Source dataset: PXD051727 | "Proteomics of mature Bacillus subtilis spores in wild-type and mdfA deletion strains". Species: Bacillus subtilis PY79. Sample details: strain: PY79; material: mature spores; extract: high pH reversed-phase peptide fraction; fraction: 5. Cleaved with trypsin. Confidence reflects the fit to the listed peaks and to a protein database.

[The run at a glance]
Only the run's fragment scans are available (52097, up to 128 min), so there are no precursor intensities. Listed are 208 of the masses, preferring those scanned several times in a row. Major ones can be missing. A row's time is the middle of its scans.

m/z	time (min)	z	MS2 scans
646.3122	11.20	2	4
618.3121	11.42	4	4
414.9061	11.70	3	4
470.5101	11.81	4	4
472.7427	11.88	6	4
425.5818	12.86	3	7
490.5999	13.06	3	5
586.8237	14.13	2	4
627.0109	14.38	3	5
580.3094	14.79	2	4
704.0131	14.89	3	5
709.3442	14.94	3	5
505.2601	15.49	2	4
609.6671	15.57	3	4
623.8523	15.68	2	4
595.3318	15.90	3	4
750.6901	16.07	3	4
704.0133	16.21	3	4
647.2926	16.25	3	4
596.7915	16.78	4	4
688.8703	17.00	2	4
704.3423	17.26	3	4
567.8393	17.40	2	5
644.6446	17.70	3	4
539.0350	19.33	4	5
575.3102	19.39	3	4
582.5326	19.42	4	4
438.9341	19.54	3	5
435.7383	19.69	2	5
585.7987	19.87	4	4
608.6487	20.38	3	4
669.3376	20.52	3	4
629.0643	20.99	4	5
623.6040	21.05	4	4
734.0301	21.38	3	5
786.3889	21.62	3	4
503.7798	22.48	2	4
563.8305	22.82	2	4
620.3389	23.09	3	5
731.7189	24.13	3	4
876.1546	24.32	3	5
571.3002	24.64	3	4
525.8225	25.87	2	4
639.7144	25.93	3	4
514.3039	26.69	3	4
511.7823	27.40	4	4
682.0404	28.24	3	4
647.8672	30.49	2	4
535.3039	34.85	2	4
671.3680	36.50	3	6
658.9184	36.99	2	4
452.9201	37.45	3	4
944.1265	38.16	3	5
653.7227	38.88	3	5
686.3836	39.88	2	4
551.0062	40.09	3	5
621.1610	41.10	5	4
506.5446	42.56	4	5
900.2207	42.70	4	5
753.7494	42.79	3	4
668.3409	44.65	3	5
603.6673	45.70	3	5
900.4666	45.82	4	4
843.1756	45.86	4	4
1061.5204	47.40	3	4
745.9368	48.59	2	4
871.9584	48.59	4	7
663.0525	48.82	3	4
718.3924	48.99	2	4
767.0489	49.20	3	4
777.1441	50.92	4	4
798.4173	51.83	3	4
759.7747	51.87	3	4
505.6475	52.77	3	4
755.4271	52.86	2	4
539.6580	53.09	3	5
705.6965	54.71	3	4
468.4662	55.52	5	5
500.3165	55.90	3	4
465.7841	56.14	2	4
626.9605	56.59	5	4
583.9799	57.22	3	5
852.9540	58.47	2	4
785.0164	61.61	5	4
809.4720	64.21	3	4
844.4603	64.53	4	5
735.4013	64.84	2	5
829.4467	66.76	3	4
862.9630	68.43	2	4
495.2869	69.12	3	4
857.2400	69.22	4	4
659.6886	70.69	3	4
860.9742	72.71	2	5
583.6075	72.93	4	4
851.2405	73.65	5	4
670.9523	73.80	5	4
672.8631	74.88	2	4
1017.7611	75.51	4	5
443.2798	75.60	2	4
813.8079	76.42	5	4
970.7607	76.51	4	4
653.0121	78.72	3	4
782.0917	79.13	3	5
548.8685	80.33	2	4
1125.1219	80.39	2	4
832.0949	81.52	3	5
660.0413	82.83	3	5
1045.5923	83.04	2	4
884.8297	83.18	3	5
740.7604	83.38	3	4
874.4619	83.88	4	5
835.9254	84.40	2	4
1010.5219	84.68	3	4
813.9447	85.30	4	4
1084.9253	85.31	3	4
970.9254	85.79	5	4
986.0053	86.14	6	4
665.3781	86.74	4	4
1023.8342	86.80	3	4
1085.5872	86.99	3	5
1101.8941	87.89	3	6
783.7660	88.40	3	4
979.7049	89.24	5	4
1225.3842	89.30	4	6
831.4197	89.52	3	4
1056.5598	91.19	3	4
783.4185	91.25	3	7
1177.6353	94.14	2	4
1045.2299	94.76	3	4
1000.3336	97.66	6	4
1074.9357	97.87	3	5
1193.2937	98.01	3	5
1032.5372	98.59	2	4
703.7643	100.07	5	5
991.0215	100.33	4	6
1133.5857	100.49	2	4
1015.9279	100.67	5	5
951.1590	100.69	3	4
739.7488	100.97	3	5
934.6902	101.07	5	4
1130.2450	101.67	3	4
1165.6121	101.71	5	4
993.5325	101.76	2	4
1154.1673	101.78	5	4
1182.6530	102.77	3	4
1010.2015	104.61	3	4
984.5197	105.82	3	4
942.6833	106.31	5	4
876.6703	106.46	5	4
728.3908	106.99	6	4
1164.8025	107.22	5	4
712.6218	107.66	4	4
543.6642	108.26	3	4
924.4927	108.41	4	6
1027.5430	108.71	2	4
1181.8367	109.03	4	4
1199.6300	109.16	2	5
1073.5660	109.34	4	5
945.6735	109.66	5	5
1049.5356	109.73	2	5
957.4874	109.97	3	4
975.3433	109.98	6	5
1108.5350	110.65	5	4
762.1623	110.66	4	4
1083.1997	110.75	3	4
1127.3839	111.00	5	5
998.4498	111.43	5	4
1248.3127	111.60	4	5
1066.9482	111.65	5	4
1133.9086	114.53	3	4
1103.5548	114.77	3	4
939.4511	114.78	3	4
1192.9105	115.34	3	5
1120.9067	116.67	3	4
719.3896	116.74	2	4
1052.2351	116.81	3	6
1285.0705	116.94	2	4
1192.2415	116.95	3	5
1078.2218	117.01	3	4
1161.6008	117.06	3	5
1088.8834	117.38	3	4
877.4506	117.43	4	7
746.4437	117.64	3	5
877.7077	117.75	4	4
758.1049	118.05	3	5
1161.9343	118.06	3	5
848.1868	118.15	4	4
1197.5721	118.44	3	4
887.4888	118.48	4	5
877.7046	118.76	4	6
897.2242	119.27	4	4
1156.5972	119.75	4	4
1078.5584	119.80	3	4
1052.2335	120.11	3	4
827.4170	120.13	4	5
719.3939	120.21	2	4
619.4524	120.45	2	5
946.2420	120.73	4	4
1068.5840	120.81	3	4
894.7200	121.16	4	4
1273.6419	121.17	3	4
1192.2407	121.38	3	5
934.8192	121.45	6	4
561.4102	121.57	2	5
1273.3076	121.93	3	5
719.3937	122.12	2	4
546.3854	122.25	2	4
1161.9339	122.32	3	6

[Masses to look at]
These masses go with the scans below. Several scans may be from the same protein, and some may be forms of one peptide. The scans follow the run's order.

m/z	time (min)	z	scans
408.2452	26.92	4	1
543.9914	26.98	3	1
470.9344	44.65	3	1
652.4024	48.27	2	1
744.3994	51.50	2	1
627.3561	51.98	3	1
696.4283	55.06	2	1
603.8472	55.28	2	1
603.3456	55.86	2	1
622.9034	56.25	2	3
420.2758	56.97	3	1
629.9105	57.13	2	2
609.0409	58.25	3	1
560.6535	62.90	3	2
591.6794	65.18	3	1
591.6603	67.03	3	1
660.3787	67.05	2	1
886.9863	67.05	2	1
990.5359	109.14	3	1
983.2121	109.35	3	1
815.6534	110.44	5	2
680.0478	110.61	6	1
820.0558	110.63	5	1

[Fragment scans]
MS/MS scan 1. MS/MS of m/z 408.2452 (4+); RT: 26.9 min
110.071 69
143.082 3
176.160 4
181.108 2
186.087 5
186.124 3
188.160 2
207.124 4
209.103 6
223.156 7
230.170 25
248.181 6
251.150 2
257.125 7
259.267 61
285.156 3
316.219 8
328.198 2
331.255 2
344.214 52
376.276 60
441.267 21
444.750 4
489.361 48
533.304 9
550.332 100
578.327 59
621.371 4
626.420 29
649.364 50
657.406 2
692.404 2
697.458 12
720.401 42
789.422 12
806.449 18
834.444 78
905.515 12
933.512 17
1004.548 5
Fragment matches:
550.33 → a3
834.44 → b6
110.07 → immonium H
376.28 → y1
578.33 → b3
344.21 → b1
649.36 → b4
489.36 → y2
720.40 → b5
626.42 → y3
230.17 → tag ion
441.27 → b2
806.45 → a6
933.51 → b7
697.46 → y4
905.52 → a7
316.22 → a1
257.13 → AAN internal
223.16 → HI-CO internal
209.10 → HA internal
186.09 → AN internal
1004.55 → b8
621.37 → a4
285.16 → ANV internal
143.08 → AA internal
251.15 → HI internal
692.40 → a5
181.11 → HA-CO internal
Candidate peptides:
- (+229.16)-NPHAANVAHIK(+229.16) | very strong, 99%
Source protein: Transcriptional regulator SplA (splA, P37955)

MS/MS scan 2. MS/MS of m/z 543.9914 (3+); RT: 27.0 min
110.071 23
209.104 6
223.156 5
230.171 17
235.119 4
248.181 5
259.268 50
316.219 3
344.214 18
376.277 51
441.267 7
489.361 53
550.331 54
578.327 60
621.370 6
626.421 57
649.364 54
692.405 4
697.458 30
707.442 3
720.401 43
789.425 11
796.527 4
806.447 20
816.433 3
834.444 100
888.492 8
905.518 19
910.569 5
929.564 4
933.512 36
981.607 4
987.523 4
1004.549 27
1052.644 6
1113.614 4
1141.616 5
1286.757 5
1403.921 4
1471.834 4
Same neutral mass as scan 1, at another charge and at about the same time. Shared peaks include that scan's b5, b6, b7, b8, y1, y2, y3 and y4.
Fragment matches:
834.44 → b6
578.33 → b3
626.42 → y3
550.33 → a3
649.36 → b4
489.36 → y2
376.28 → y1
720.40 → b5
933.51 → b7
697.46 → y4
1004.55 → b8
110.07 → immonium H
806.45 → a6
905.52 → a7
344.21 → b1
230.17 → tag ion
441.27 → b2
621.37 → a4
209.10 → HA internal
1052.64 → y8
1286.76 → y10
1141.62 → b9
910.57 → y6
981.61 → y7
987.52 → b8-NH3
796.53 → y5
692.41 → a5
235.12 → PH internal
1113.61 → a9
316.22 → a1
816.43 → b6-H2O
Candidate peptides:
- (+229.16)-NPHAANVAHIK(+229.16) | very strong, 99%
Source protein: Transcriptional regulator SplA (splA, P37955)

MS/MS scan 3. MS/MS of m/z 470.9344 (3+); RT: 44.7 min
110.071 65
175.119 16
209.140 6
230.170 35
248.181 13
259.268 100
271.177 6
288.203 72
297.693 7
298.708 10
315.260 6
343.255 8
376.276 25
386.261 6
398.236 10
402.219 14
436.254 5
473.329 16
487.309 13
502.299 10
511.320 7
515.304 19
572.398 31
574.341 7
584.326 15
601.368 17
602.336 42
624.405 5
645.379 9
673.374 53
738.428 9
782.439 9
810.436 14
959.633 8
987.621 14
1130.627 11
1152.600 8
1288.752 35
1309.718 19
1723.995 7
Fragment matches:
288.20 → y2
110.07 → immonium H
673.37 → b5
602.34 → b4
230.17 → tag ion
515.30 → b3
601.37 → y5
175.12 → y1
584.33 → b4-H2O
810.44 → b6
402.22 → b2
487.31 → a3
502.30 → y4
782.44 → a6
645.38 → a5
738.43 → y6
574.34 → a4
271.18 → y2-NH3
Candidate peptides:
- (+229.16)-DGISAHVVDLR | very strong, 99%
Source protein: 2-oxoisovalerate dehydrogenase subunit beta (bfmBAB, P37941)

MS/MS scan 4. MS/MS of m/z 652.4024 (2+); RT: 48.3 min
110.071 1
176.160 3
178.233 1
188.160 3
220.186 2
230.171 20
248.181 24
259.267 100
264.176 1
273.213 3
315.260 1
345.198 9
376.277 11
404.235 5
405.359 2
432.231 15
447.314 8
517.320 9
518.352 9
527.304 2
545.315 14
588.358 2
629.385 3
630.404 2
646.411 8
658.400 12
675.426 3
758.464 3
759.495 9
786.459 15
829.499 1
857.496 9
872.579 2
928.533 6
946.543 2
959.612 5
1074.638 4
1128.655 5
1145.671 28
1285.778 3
Fragment matches:
230.17 → tag ion
786.46 → b5
432.23 → b2
545.32 → b3
658.40 → b4
376.28 → y1
759.50 → y5
518.35 → y3
857.50 → b6
345.20 → b1
517.32 → a3
447.31 → y2
646.41 → y4
928.53 → b7
959.61 → y7
404.24 → a2
629.39 → y4-NH3
758.46 → a5
630.40 → a4
872.58 → y6
527.30 → b3-H2O
829.50 → a6
Candidate peptides:
- (+229.16)-DSILQAAK(+229.16) | very strong, 99%
Source protein: Putative amidohydrolase YtcJ (ytcJ, O34355)

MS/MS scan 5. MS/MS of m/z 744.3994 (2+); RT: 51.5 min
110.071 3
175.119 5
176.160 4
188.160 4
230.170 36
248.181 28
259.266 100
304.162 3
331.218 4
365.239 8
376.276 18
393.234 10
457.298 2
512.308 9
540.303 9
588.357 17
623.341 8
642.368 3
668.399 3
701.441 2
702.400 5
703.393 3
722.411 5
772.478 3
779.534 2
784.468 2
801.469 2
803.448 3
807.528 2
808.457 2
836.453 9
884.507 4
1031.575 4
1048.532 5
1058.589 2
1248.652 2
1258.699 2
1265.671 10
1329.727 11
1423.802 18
Fragment matches:
230.17 → tag ion
376.28 → y1
588.36 → y3
393.23 → b1
512.31 → a2
836.45 → b5-CH4SO
540.30 → b2
365.24 → a1
623.34 → b3-CH4SO
722.41 → b4-CH4SO
702.40 → y4
1048.53 → b7-CH4SO
1031.58 → y7-CH4SO
884.51 → y6-CH4SO
801.47 → y5
Candidate peptides:
- (+229.16)-YFM(+15.99)VNPDK(+229.16) | very strong, 99%
Source protein: 2-oxoisovalerate dehydrogenase subunit beta (bfmBAB, P37941)

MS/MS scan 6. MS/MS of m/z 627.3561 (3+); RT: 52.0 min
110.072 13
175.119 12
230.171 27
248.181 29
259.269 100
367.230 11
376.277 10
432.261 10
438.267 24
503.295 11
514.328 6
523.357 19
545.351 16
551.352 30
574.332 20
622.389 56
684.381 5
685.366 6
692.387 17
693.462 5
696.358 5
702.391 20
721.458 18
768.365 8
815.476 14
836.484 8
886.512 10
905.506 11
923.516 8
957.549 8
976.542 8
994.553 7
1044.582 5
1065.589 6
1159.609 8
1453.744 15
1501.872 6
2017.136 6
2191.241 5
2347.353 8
Fragment matches:
622.39 → b4
551.35 → b3
230.17 → tag ion
438.27 → b2
702.39 → y7
574.33 → y6
523.36 → a3
721.46 → b5
815.48 → y8
110.07 → immonium H
175.12 → y1
367.23 → b1
905.51 → b7-H2O
503.30 → y5
432.26 → y4
886.51 → y9
976.54 → b8-H2O
836.48 → b6
1159.61 → y12
957.55 → y10
923.52 → b7
994.55 → b8
685.37 → y7-NH3
1065.59 → b9
1044.58 → y11
684.38 → y7-H2O
693.46 → a5
Candidate peptides:
- (+229.16)-HAIAVN(+0.98)SAALQAAGISR | very strong, 99%
Source protein: Putative amidohydrolase YtcJ (ytcJ, O34355)

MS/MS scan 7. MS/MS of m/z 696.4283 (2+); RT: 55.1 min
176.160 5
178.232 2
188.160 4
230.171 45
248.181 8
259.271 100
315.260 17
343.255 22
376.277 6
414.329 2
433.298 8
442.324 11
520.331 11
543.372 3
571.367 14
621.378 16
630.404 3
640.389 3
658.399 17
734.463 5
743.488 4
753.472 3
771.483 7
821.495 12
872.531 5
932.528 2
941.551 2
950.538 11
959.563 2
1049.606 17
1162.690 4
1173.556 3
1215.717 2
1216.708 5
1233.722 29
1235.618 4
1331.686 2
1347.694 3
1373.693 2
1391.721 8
Fragment matches:
230.17 → tag ion
343.26 → b1
315.26 → a1
658.40 → b4
1049.61 → y8
621.38 → y4
571.37 → b3
821.50 → y6
950.54 → y7
442.32 → b2
520.33 → y3
433.30 → y2
771.48 → b5
376.28 → y1
872.53 → b6
734.46 → y5
743.49 → a5
543.37 → a3
753.47 → b5-H2O
640.39 → b4-H2O
630.40 → a4
414.33 → a2
932.53 → y7-H2O
959.56 → b7
941.55 → b7-H2O
Candidate peptides:
- (+229.16)-IVESITSGK(+229.16) | very strong, 99%
Source protein: Sporulation-specific transcription factor SpoVIF (spoVIF, O31625)

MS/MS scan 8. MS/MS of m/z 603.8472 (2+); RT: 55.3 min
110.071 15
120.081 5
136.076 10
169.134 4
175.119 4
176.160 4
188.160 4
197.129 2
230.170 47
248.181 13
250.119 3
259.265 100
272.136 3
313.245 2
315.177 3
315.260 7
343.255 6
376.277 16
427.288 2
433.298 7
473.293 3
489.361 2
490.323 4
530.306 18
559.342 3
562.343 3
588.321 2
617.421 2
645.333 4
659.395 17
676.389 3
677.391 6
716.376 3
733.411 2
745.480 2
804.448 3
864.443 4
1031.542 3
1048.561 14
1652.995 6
Fragment matches:
230.17 → tag ion
530.31 → y6
315.26 → a1
343.26 → b1
677.39 → b4 13C
120.08 → immonium F
175.12 → y1
645.33 → y7
490.32 → b2
804.45 → b6
676.39 → b4
716.38 → y8
272.14 → y3-NH3
733.41 → b5
Candidate peptides:
- (+229.16)-IFADGALGGR as its M+1 isotope | very strong, 99%
Source protein: Putative amidohydrolase YtcJ (ytcJ, O34355)

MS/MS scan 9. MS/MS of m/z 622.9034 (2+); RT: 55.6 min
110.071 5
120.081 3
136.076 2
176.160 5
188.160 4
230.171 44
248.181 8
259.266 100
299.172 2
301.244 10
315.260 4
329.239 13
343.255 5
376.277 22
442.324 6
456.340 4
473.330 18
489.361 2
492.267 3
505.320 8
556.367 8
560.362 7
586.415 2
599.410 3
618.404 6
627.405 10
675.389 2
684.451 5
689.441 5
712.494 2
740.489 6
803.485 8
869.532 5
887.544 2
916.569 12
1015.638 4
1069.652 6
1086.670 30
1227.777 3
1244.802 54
Fragment matches:
1244.80 → prec
230.17 → tag ion
376.28 → y1
329.24 → b1
916.57 → y6
301.24 → a1
627.41 → b4
556.37 → b3
505.32 → y2
803.49 → y5
740.49 → b5
618.40 → y3
442.32 → b2
869.53 → b6
689.44 → y4
599.41 → a4
299.17 → LNA internal
712.49 → a5
Candidate peptides:
- (+229.16)-VLNAIEK(+229.16) | strong, 90%
Source protein: Putative amidohydrolase YtcJ (ytcJ, O34355)

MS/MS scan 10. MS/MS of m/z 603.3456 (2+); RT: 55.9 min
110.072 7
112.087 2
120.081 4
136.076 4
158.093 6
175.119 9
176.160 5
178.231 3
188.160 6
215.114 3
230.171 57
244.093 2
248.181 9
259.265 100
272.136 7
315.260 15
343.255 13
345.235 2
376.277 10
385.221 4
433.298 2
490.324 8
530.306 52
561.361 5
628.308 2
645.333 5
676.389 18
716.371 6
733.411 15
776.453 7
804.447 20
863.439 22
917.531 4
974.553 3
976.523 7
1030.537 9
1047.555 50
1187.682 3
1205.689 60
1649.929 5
Fragment matches:
1205.69 → prec
230.17 → tag ion
530.31 → y6
863.44 → y9
804.45 → b6
676.39 → b4
733.41 → b5
315.26 → a1
343.26 → b1
175.12 → y1
490.32 → b2
776.45 → a6
272.14 → y3-NH3
716.37 → y8
158.09 → y1-NH3
645.33 → y7
561.36 → b3
917.53 → b7
385.22 → y4-NH3
120.08 → immonium F
974.55 → b8
215.11 → y2-NH3
628.31 → y7-NH3
112.09 → immonium R-NH3
244.09 → ADG internal
Candidate peptides:
- (+229.16)-IFADGALGGR | very strong, 99%
Source protein: Putative amidohydrolase YtcJ (ytcJ, O34355)

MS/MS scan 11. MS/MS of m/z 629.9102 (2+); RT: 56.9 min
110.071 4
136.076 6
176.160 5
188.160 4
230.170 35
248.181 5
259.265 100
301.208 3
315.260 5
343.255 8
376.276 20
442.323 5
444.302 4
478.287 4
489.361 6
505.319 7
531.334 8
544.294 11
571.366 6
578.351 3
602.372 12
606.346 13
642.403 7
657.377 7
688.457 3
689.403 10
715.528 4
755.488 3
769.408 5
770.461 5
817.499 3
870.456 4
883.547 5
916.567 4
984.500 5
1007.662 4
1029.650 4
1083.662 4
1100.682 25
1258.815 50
Fragment matches:
1258.82 → prec
230.17 → tag ion
376.28 → y1
343.26 → b1
642.40 → b4
571.37 → b3
883.55 → b6
315.26 → a1
442.32 → b2
916.57 → y6
817.50 → y5
688.46 → y4
755.49 → b5
Candidate peptides:
- (+229.16)-LVEALQK(+229.16) | strong, 85%
- something unlisted | very weak, 15%

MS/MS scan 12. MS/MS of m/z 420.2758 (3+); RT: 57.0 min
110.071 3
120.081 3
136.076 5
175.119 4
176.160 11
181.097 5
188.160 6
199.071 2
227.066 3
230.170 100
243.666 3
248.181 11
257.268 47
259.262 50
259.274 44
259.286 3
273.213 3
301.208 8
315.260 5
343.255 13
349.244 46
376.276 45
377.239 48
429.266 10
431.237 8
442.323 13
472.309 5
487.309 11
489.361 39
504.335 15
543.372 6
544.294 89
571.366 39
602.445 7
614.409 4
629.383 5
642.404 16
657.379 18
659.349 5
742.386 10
Fragment matches:
230.17 → tag ion
544.29 → b3
376.28 → y1
489.36 → y2
657.38 → b4
429.27 → b2
301.21 → b1
602.45 → y3
629.38 → a4
273.21 → a1
Candidate peptides:
- (+229.16)-AQDLILK(+229.16) | strong, 95%
Source protein: Putative amidohydrolase YtcJ (ytcJ, O34355)

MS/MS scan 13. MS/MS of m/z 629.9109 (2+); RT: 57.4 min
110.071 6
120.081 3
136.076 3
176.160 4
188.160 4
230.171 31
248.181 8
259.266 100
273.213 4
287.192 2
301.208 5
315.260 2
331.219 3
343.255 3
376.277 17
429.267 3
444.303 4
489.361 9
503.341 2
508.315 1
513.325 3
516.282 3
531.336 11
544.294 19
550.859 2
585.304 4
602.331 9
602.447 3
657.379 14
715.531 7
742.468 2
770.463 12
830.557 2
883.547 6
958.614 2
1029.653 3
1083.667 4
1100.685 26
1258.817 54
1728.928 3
The same neutral mass as scan 12, at another charge and at about the same time. The peaks in common include scan 12's b1, b2, b3, b4, y1, y2 and y3.
Fragment matches:
1258.82 → prec
230.17 → tag ion
544.29 → b3
376.28 → y1
657.38 → b4
770.46 → b5
489.36 → y2
715.53 → y4
883.55 → b6
301.21 → b1
273.21 → a1
602.45 → y3
429.27 → b2
958.61 → y6
742.47 → a5
830.56 → y5
Candidate peptides:
- (+229.16)-AQDLILK(+229.16) | very strong, 99%
Source protein: Putative amidohydrolase YtcJ (ytcJ, O34355)

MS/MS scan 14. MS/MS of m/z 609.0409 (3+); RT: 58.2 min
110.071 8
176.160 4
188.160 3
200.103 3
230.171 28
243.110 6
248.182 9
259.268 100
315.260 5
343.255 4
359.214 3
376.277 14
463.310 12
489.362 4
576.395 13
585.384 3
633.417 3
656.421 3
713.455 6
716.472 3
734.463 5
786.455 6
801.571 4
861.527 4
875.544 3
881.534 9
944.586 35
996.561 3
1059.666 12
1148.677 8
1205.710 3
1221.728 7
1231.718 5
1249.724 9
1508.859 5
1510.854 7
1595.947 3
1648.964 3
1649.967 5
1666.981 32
Fragment matches:
944.59 → b4
230.17 → tag ion
376.28 → y1
576.40 → y3
463.31 → y2
881.53 → y6
1249.72 → b7
1148.68 → b6
1221.73 → a7
734.46 → y5
1231.72 → b7-H2O
801.57 → a3
716.47 → b2
996.56 → y7
359.21 → b1
Candidate peptides:
- (+229.16)-EK(+229.16)LDFGTISK(+229.16) | very strong, 99%
Source protein: Sporulation-specific transcription factor SpoVIF (spoVIF, O31625)
Probably co-isolated: (+229.16)-ILEAVSK(+229.16) (2+, m/z 609.40): b3 585.38, y4 633.42, b4 656.42, y6 875.54

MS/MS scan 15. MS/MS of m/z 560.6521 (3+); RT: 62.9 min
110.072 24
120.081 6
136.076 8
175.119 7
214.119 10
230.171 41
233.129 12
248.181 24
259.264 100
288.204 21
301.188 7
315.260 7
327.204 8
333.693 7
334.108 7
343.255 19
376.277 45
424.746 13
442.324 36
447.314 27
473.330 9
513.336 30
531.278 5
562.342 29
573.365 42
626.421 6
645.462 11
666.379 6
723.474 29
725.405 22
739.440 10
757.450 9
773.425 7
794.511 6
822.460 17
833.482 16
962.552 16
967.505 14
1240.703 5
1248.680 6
Fragment matches:
376.28 → y1
573.37 → b3
230.17 → tag ion
442.32 → b2
562.34 → y3
447.31 → y2
725.41 → y4
343.26 → b1
822.46 → y5
739.44 → b5-H2O
757.45 → b5
136.08 → immonium Y
315.26 → a1
Candidate peptides:
- (+229.16)-IVMPSTPYDAK(+229.16) | very strong, 99%
Source protein: 2-oxoisovalerate dehydrogenase subunit beta (bfmBAB, P37941)

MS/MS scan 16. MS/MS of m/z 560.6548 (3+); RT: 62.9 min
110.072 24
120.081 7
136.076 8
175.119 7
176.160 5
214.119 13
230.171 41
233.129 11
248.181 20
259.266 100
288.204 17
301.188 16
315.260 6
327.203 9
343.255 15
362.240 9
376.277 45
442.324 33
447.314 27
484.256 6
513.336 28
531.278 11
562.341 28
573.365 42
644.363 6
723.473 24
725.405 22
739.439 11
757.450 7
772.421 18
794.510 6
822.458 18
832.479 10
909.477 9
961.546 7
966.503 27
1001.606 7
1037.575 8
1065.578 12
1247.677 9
Same precursor as scan 15 and at about the same time. Shared peaks include scan 15's b2, b3, b5, y1, y2, y3, y4 and y5.
Fragment matches:
376.28 → y1
573.37 → b3
230.17 → tag ion
442.32 → b2
562.34 → y3
447.31 → y2
725.41 → y4
822.46 → y5
343.26 → b1
739.44 → b5-H2O
136.08 → immonium Y
757.45 → b5
315.26 → a1
Candidate peptides:
- (+229.16)-IVMPSTPYDAK(+229.16) | very strong, 99%
Source protein: 2-oxoisovalerate dehydrogenase subunit beta (bfmBAB, P37941)

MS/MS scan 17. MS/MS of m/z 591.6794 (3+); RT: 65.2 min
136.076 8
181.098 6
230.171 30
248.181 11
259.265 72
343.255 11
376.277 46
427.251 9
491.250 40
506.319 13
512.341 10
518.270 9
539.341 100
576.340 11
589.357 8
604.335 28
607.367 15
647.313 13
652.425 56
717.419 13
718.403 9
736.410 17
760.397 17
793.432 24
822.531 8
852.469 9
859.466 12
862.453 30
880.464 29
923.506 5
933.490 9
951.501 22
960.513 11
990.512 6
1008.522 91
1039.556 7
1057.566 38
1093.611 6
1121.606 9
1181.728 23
Fragment matches:
539.34 → y2
1008.52 → b8
652.43 → y3
376.28 → y1
862.45 → b6-H2O
230.17 → tag ion
880.46 → b6
793.43 → b5
951.50 → b7
736.41 → b4
607.37 → b3
506.32 → b2
343.26 → b1
852.47 → a6
718.40 → b4-H2O
1121.61 → b9
933.49 → b7-H2O
136.08 → immonium Y
589.36 → b3-H2O
822.53 → y5
1093.61 → a9
990.51 → b8-H2O
923.51 → a7
Candidate peptides:
- (+229.16)-LYTEGSAGIIYK(+229.16) | very strong, 99%
Source protein: Putative amidohydrolase YtcJ (ytcJ, O34355)
Probably co-isolated: (+229.16)-M(+15.99)NLIPTVIEQTNR (3+, m/z 591.99): b2 491.25, y4 518.27, b3 604.34, y5 647.31, b4 717.42, y6 760.40, y7 859.47, y8 960.51, y9 1057.57

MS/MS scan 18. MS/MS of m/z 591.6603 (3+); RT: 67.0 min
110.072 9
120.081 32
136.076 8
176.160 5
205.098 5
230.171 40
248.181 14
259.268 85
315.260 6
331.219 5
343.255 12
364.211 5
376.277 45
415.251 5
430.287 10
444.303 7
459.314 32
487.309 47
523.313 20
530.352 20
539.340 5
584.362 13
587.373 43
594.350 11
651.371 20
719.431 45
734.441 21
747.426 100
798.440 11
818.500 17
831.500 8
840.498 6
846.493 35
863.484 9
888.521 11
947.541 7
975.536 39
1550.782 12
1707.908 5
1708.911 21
Fragment matches:
747.43 → b5
487.31 → b3
376.28 → y1
719.43 → a5
587.37 → y4-CH4SO
230.17 → tag ion
975.54 → b7
846.49 → b6
459.31 → a3
120.08 → immonium F
734.44 → y5-CH4SO
651.37 → y4
523.31 → y2
530.35 → y3-CH4SO
818.50 → a6
584.36 → b4
343.26 → b1
594.35 → y3
798.44 → y5
430.29 → b2
863.48 → y6-CH4SO
136.08 → immonium Y
947.54 → a7
315.26 → a1
205.10 → FG internal
Candidate peptides:
- (+229.16)-LSGPYVEFGAM(+15.99)K(+229.16) | very strong, 99%
Source protein: Putative amidohydrolase YtcJ (ytcJ, O34355)

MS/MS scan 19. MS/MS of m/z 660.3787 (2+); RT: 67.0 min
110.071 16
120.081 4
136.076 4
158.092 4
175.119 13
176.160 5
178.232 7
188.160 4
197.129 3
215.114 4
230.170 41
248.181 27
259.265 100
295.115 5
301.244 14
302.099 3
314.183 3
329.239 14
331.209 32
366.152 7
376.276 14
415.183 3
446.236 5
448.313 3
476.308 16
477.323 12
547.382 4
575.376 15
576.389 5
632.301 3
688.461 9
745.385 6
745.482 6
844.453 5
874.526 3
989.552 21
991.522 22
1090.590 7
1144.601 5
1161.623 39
Fragment matches:
230.17 → tag ion
331.21 → y3
991.52 → y9
989.55 → b7
476.31 → b2
575.38 → b3
329.24 → b1
301.24 → a1
175.12 → y1
688.46 → b4
745.39 → y7
745.48 → b5
844.45 → y8
446.24 → y4
158.09 → y1-NH3
120.08 → immonium F
547.38 → a3
215.11 → y2-NH3
874.53 → b6
632.30 → y6
302.10 → GED internal
415.18 → LGED internal
448.31 → a2
314.18 → y3-NH3
Candidate peptides:
- (+229.16)-VFVLGEDVGR | very strong, 99%
Source protein: 2-oxoisovalerate dehydrogenase subunit beta (bfmBAB, P37941)

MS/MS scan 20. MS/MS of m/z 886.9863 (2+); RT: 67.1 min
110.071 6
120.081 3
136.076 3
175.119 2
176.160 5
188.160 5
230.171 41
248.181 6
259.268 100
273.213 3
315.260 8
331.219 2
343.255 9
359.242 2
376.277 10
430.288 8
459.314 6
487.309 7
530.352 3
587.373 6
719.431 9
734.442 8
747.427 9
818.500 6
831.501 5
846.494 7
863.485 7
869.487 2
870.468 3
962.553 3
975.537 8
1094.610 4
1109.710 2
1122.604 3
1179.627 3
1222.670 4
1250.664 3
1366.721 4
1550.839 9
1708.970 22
The same neutral mass as scan 18, at another charge and at about the same time. The peaks in common include that scan's b1, b2, b3, b5, b6, b7 and y1.
Fragment matches:
230.17 → tag ion
376.28 → y1
719.43 → a5
343.26 → b1
747.43 → b5
315.26 → a1
975.54 → b7
430.29 → b2
734.44 → y5-CH4SO
846.49 → b6
863.49 → y6-CH4SO
487.31 → b3
587.37 → y4-CH4SO
818.50 → a6
459.31 → a3
1366.72 → y11-CH4SO
1222.67 → a10
1094.61 → a8
1179.63 → b9
120.08 → immonium F
530.35 → y3-CH4SO
962.55 → y7-CH4SO
1122.60 → b8
1250.66 → b10
136.08 → immonium Y
Candidate peptides:
- (+229.16)-LSGPYVEFGAM(+15.99)K(+229.16) | very strong, 99%
Source protein: Putative amidohydrolase YtcJ (ytcJ, O34355)

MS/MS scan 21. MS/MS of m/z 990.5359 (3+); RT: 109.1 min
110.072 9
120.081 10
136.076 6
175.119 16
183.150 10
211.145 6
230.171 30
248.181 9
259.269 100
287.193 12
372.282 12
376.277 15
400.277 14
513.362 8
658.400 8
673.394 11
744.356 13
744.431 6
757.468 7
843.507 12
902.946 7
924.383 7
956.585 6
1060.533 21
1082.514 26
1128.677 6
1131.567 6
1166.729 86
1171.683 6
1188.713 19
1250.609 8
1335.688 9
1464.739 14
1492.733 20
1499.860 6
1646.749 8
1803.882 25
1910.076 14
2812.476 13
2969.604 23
Fragment matches: none made
Candidate peptides: not identified

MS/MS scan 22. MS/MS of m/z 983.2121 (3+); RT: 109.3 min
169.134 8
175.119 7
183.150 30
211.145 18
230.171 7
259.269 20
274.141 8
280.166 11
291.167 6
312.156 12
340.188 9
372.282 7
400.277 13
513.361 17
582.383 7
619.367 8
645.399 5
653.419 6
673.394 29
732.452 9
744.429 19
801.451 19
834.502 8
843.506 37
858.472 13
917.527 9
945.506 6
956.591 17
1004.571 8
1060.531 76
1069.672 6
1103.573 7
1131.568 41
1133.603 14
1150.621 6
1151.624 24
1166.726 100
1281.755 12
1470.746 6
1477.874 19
Fragment matches:
1166.73 → y11
1060.53 → b9
1131.57 → b10
843.51 → y8
183.15 → PI-CO internal
673.39 → b4
801.45 → b6
744.43 → b5
1477.87 → y14
211.15 → PI internal
513.36 → b3
956.59 → y9
400.28 → b2
858.47 → b7
1281.76 → y12
312.16 → PVD internal
340.19 → PIE internal
175.12 → y1
1103.57 → a10
230.17 → tag ion
372.28 → a2
1470.75 → b13
1069.67 → y10
945.51 → b8
645.40 → a4
Candidate peptides:
- (+229.16)-GILC(+57.02)AGGSDAPIEPVDPLLGIQSAVLR | very strong, 99%
Source protein: Putative amidohydrolase YtcJ (ytcJ, O34355)

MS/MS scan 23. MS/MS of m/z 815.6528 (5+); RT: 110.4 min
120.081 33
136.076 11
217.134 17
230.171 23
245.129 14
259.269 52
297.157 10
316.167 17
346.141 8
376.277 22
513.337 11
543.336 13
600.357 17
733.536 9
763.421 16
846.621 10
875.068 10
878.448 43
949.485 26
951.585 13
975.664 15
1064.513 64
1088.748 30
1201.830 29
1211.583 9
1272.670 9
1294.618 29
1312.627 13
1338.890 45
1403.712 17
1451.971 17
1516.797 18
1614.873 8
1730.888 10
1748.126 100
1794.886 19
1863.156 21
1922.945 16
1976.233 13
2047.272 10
Fragment matches:
1748.13 → y11
1064.51 → b8
1338.89 → y7
878.45 → b6
120.08 → immonium F
1088.75 → y5
1294.62 → b10-H2O
1201.83 → y6
949.49 → b7
230.17 → tag ion
376.28 → y1
1863.16 → y12
600.36 → b4
217.13 → PF-CO internal
1451.97 → y8
316.17 → PFA internal
763.42 → b5
975.66 → y4
245.13 → PF internal
543.34 → b3
1976.23 → y13
1312.63 → b10
136.08 → immonium Y
2047.27 → y14
297.16 → PAQ internal
846.62 → y3
733.54 → y2
1211.58 → b9
Candidate peptides:
- (+229.16)-IAEGYDADFTVLSGDPFAIDPAQLHLLEIK(+229.16)K(+229.16) | very strong, 99%
Source protein: Putative amidohydrolase YtcJ (ytcJ, O34355)

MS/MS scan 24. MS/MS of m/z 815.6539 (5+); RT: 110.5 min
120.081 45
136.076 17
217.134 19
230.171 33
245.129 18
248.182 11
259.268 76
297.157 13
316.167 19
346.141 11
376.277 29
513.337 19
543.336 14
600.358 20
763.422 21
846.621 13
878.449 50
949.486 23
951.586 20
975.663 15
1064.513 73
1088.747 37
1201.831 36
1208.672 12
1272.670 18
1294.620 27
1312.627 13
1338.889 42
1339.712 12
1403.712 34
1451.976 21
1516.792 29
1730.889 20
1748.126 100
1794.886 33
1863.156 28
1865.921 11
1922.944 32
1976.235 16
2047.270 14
The same precursor as scan 23 and at about the same time. Recurring here: that scan's y5, y6, y7, y8, y11, y12, y13 and y14.
Fragment matches:
1748.13 → y11
1064.51 → b8
878.45 → b6
120.08 → immonium F
1338.89 → y7
1088.75 → y5
1201.83 → y6
230.17 → tag ion
376.28 → y1
1863.16 → y12
1294.62 → b10-H2O
949.49 → b7
1451.98 → y8
763.42 → b5
600.36 → b4
217.13 → PF-CO internal
316.17 → PFA internal
245.13 → PF internal
136.08 → immonium Y
1976.24 → y13
975.66 → y4
543.34 → b3
2047.27 → y14
1312.63 → b10
297.16 → PAQ internal
846.62 → y3
Candidate peptides:
- (+229.16)-IAEGYDADFTVLSGDPFAIDPAQLHLLEIK(+229.16)K(+229.16) | very strong, 99%
Source protein: Putative amidohydrolase YtcJ (ytcJ, O34355)

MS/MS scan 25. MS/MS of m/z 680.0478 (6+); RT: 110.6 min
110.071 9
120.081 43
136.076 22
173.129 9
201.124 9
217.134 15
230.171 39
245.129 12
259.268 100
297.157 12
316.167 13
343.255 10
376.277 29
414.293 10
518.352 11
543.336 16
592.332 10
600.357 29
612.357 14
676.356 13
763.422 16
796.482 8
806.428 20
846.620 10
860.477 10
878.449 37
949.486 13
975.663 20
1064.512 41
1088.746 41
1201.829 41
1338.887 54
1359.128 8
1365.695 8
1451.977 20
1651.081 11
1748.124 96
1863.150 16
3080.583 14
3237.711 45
Fragment matches:
1748.12 → y11
1338.89 → y7
120.08 → immonium F
1064.51 → b8
1088.75 → y5
1201.83 → y6
230.17 → tag ion
878.45 → b6
376.28 → y1
600.36 → b4
136.08 → immonium Y
975.66 → y4
1451.98 → y8
763.42 → b5
543.34 → b3
1863.15 → y12
217.13 → PF-CO internal
949.49 → b7
316.17 → PFA internal
297.16 → PAQ internal
245.13 → PF internal
1651.08 → y10
343.26 → b1
846.62 → y3
414.29 → b2
201.12 → TV internal
173.13 → TV-CO internal
110.07 → immonium H
Candidate peptides:
- (+229.16)-IAEGYDADFTVLSGDPFAIDPAQLHLLEIK(+229.16)K(+229.16) as its M+1 isotope | very strong, 99%
Source protein: Putative amidohydrolase YtcJ (ytcJ, O34355)

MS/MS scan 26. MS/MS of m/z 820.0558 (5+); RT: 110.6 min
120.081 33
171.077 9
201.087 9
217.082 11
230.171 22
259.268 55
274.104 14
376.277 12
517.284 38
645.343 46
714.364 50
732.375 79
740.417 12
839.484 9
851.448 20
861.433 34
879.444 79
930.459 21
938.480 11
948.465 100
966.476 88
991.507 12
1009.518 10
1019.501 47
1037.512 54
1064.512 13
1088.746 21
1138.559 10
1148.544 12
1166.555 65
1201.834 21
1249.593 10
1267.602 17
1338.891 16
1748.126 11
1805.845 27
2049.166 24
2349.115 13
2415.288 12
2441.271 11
Fragment matches:
120.08 → immonium F
1805.85 → b15
230.17 → tag ion
1201.83 → y6
1088.75 → y5
1338.89 → y7
1064.51 → b8
2349.12 → b20
376.28 → y1
1748.13 → y11
Candidate peptides:
- (+229.16)-IAEGYDADFTVLSGDPFAIDPAQLHLLEIK(+229.16)K(+229.16) plus a sodium ion in place of a proton (+21.982 Da), site not determined | weak, 40%
- something unlisted | weak, 60%
Source protein: Putative amidohydrolase YtcJ (ytcJ, O34355), if the peptide is right

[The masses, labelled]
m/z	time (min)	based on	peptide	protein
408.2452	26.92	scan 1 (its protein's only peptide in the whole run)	(+229.16)-NPHAANVAHIK(+229.16)	splA (rests on one peptide)
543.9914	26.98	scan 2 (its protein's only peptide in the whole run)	(+229.16)-NPHAANVAHIK(+229.16)	splA (rests on one peptide)
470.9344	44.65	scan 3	(+229.16)-DGISAHVVDLR	bfmBAB
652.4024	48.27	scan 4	(+229.16)-DSILQAAK(+229.16)	ytcJ
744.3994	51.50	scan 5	(+229.16)-YFM(+15.99)VNPDK(+229.16)	bfmBAB
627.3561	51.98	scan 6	(+229.16)-HAIAVN(+0.98)SAALQAAGISR	ytcJ
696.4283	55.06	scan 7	(+229.16)-IVESITSGK(+229.16)	spoVIF
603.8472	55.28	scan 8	(+229.16)-IFADGALGGR as its M+1 isotope	ytcJ
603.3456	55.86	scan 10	(+229.16)-IFADGALGGR	ytcJ
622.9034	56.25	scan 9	(+229.16)-VLNAIEK(+229.16)	ytcJ
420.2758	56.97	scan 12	(+229.16)-AQDLILK(+229.16)	ytcJ
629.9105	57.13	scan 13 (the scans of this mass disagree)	(+229.16)-AQDLILK(+229.16)	ytcJ
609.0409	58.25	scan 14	(+229.16)-EK(+229.16)LDFGTISK(+229.16)	spoVIF
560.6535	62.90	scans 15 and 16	(+229.16)-IVMPSTPYDAK(+229.16)	bfmBAB
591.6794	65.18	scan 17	(+229.16)-LYTEGSAGIIYK(+229.16)	ytcJ
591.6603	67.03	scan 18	(+229.16)-LSGPYVEFGAM(+15.99)K(+229.16)	ytcJ
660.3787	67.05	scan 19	(+229.16)-VFVLGEDVGR	bfmBAB
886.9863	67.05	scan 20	(+229.16)-LSGPYVEFGAM(+15.99)K(+229.16)	ytcJ
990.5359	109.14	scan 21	no label	-
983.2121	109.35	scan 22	(+229.16)-GILC(+57.02)AGGSDAPIEPVDPLLGIQSAVLR	ytcJ
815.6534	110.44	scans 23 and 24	(+229.16)-IAEGYDADFTVLSGDPFAIDPAQLHLLEIK(+229.16)K(+229.16)	ytcJ
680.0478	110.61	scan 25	(+229.16)-IAEGYDADFTVLSGDPFAIDPAQLHLLEIK(+229.16)K(+229.16) as its M+1 isotope	ytcJ
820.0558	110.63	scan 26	(+229.16)-IAEGYDADFTVLSGDPFAIDPAQLHLLEIK(+229.16)K(+229.16) with a sodium ion in place of a proton (+21.982 Da); the site is not settled (only a guess)	ytcJ, if the peptide is right

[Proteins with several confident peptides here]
- Scans 3, 5, 15, 16 and 19: 4 peptides of 2-oxoisovalerate dehydrogenase subunit beta (bfmBAB, P37941). These scans cover residues 24-33, 145-155, 227-237 and 309-316 of its 327 residues.
- Scans 4, 6, 8, 9, 10, 12, 13, 17, 18, 20, 22, 23, 24 and 25: 9 peptides of Putative amidohydrolase YtcJ (ytcJ, O34355). These scans cover residues 88-95, 145-161, 187-193, 271-292, 344-350, 418-444, 469-480 and 487-517 of its 529 residues. Scan 26 may belong here too.
- Scans 7 and 14: 2 peptides of Sporulation-specific transcription factor SpoVIF (spoVIF, O31625). These scans cover residues 61-79 of its 84 residues.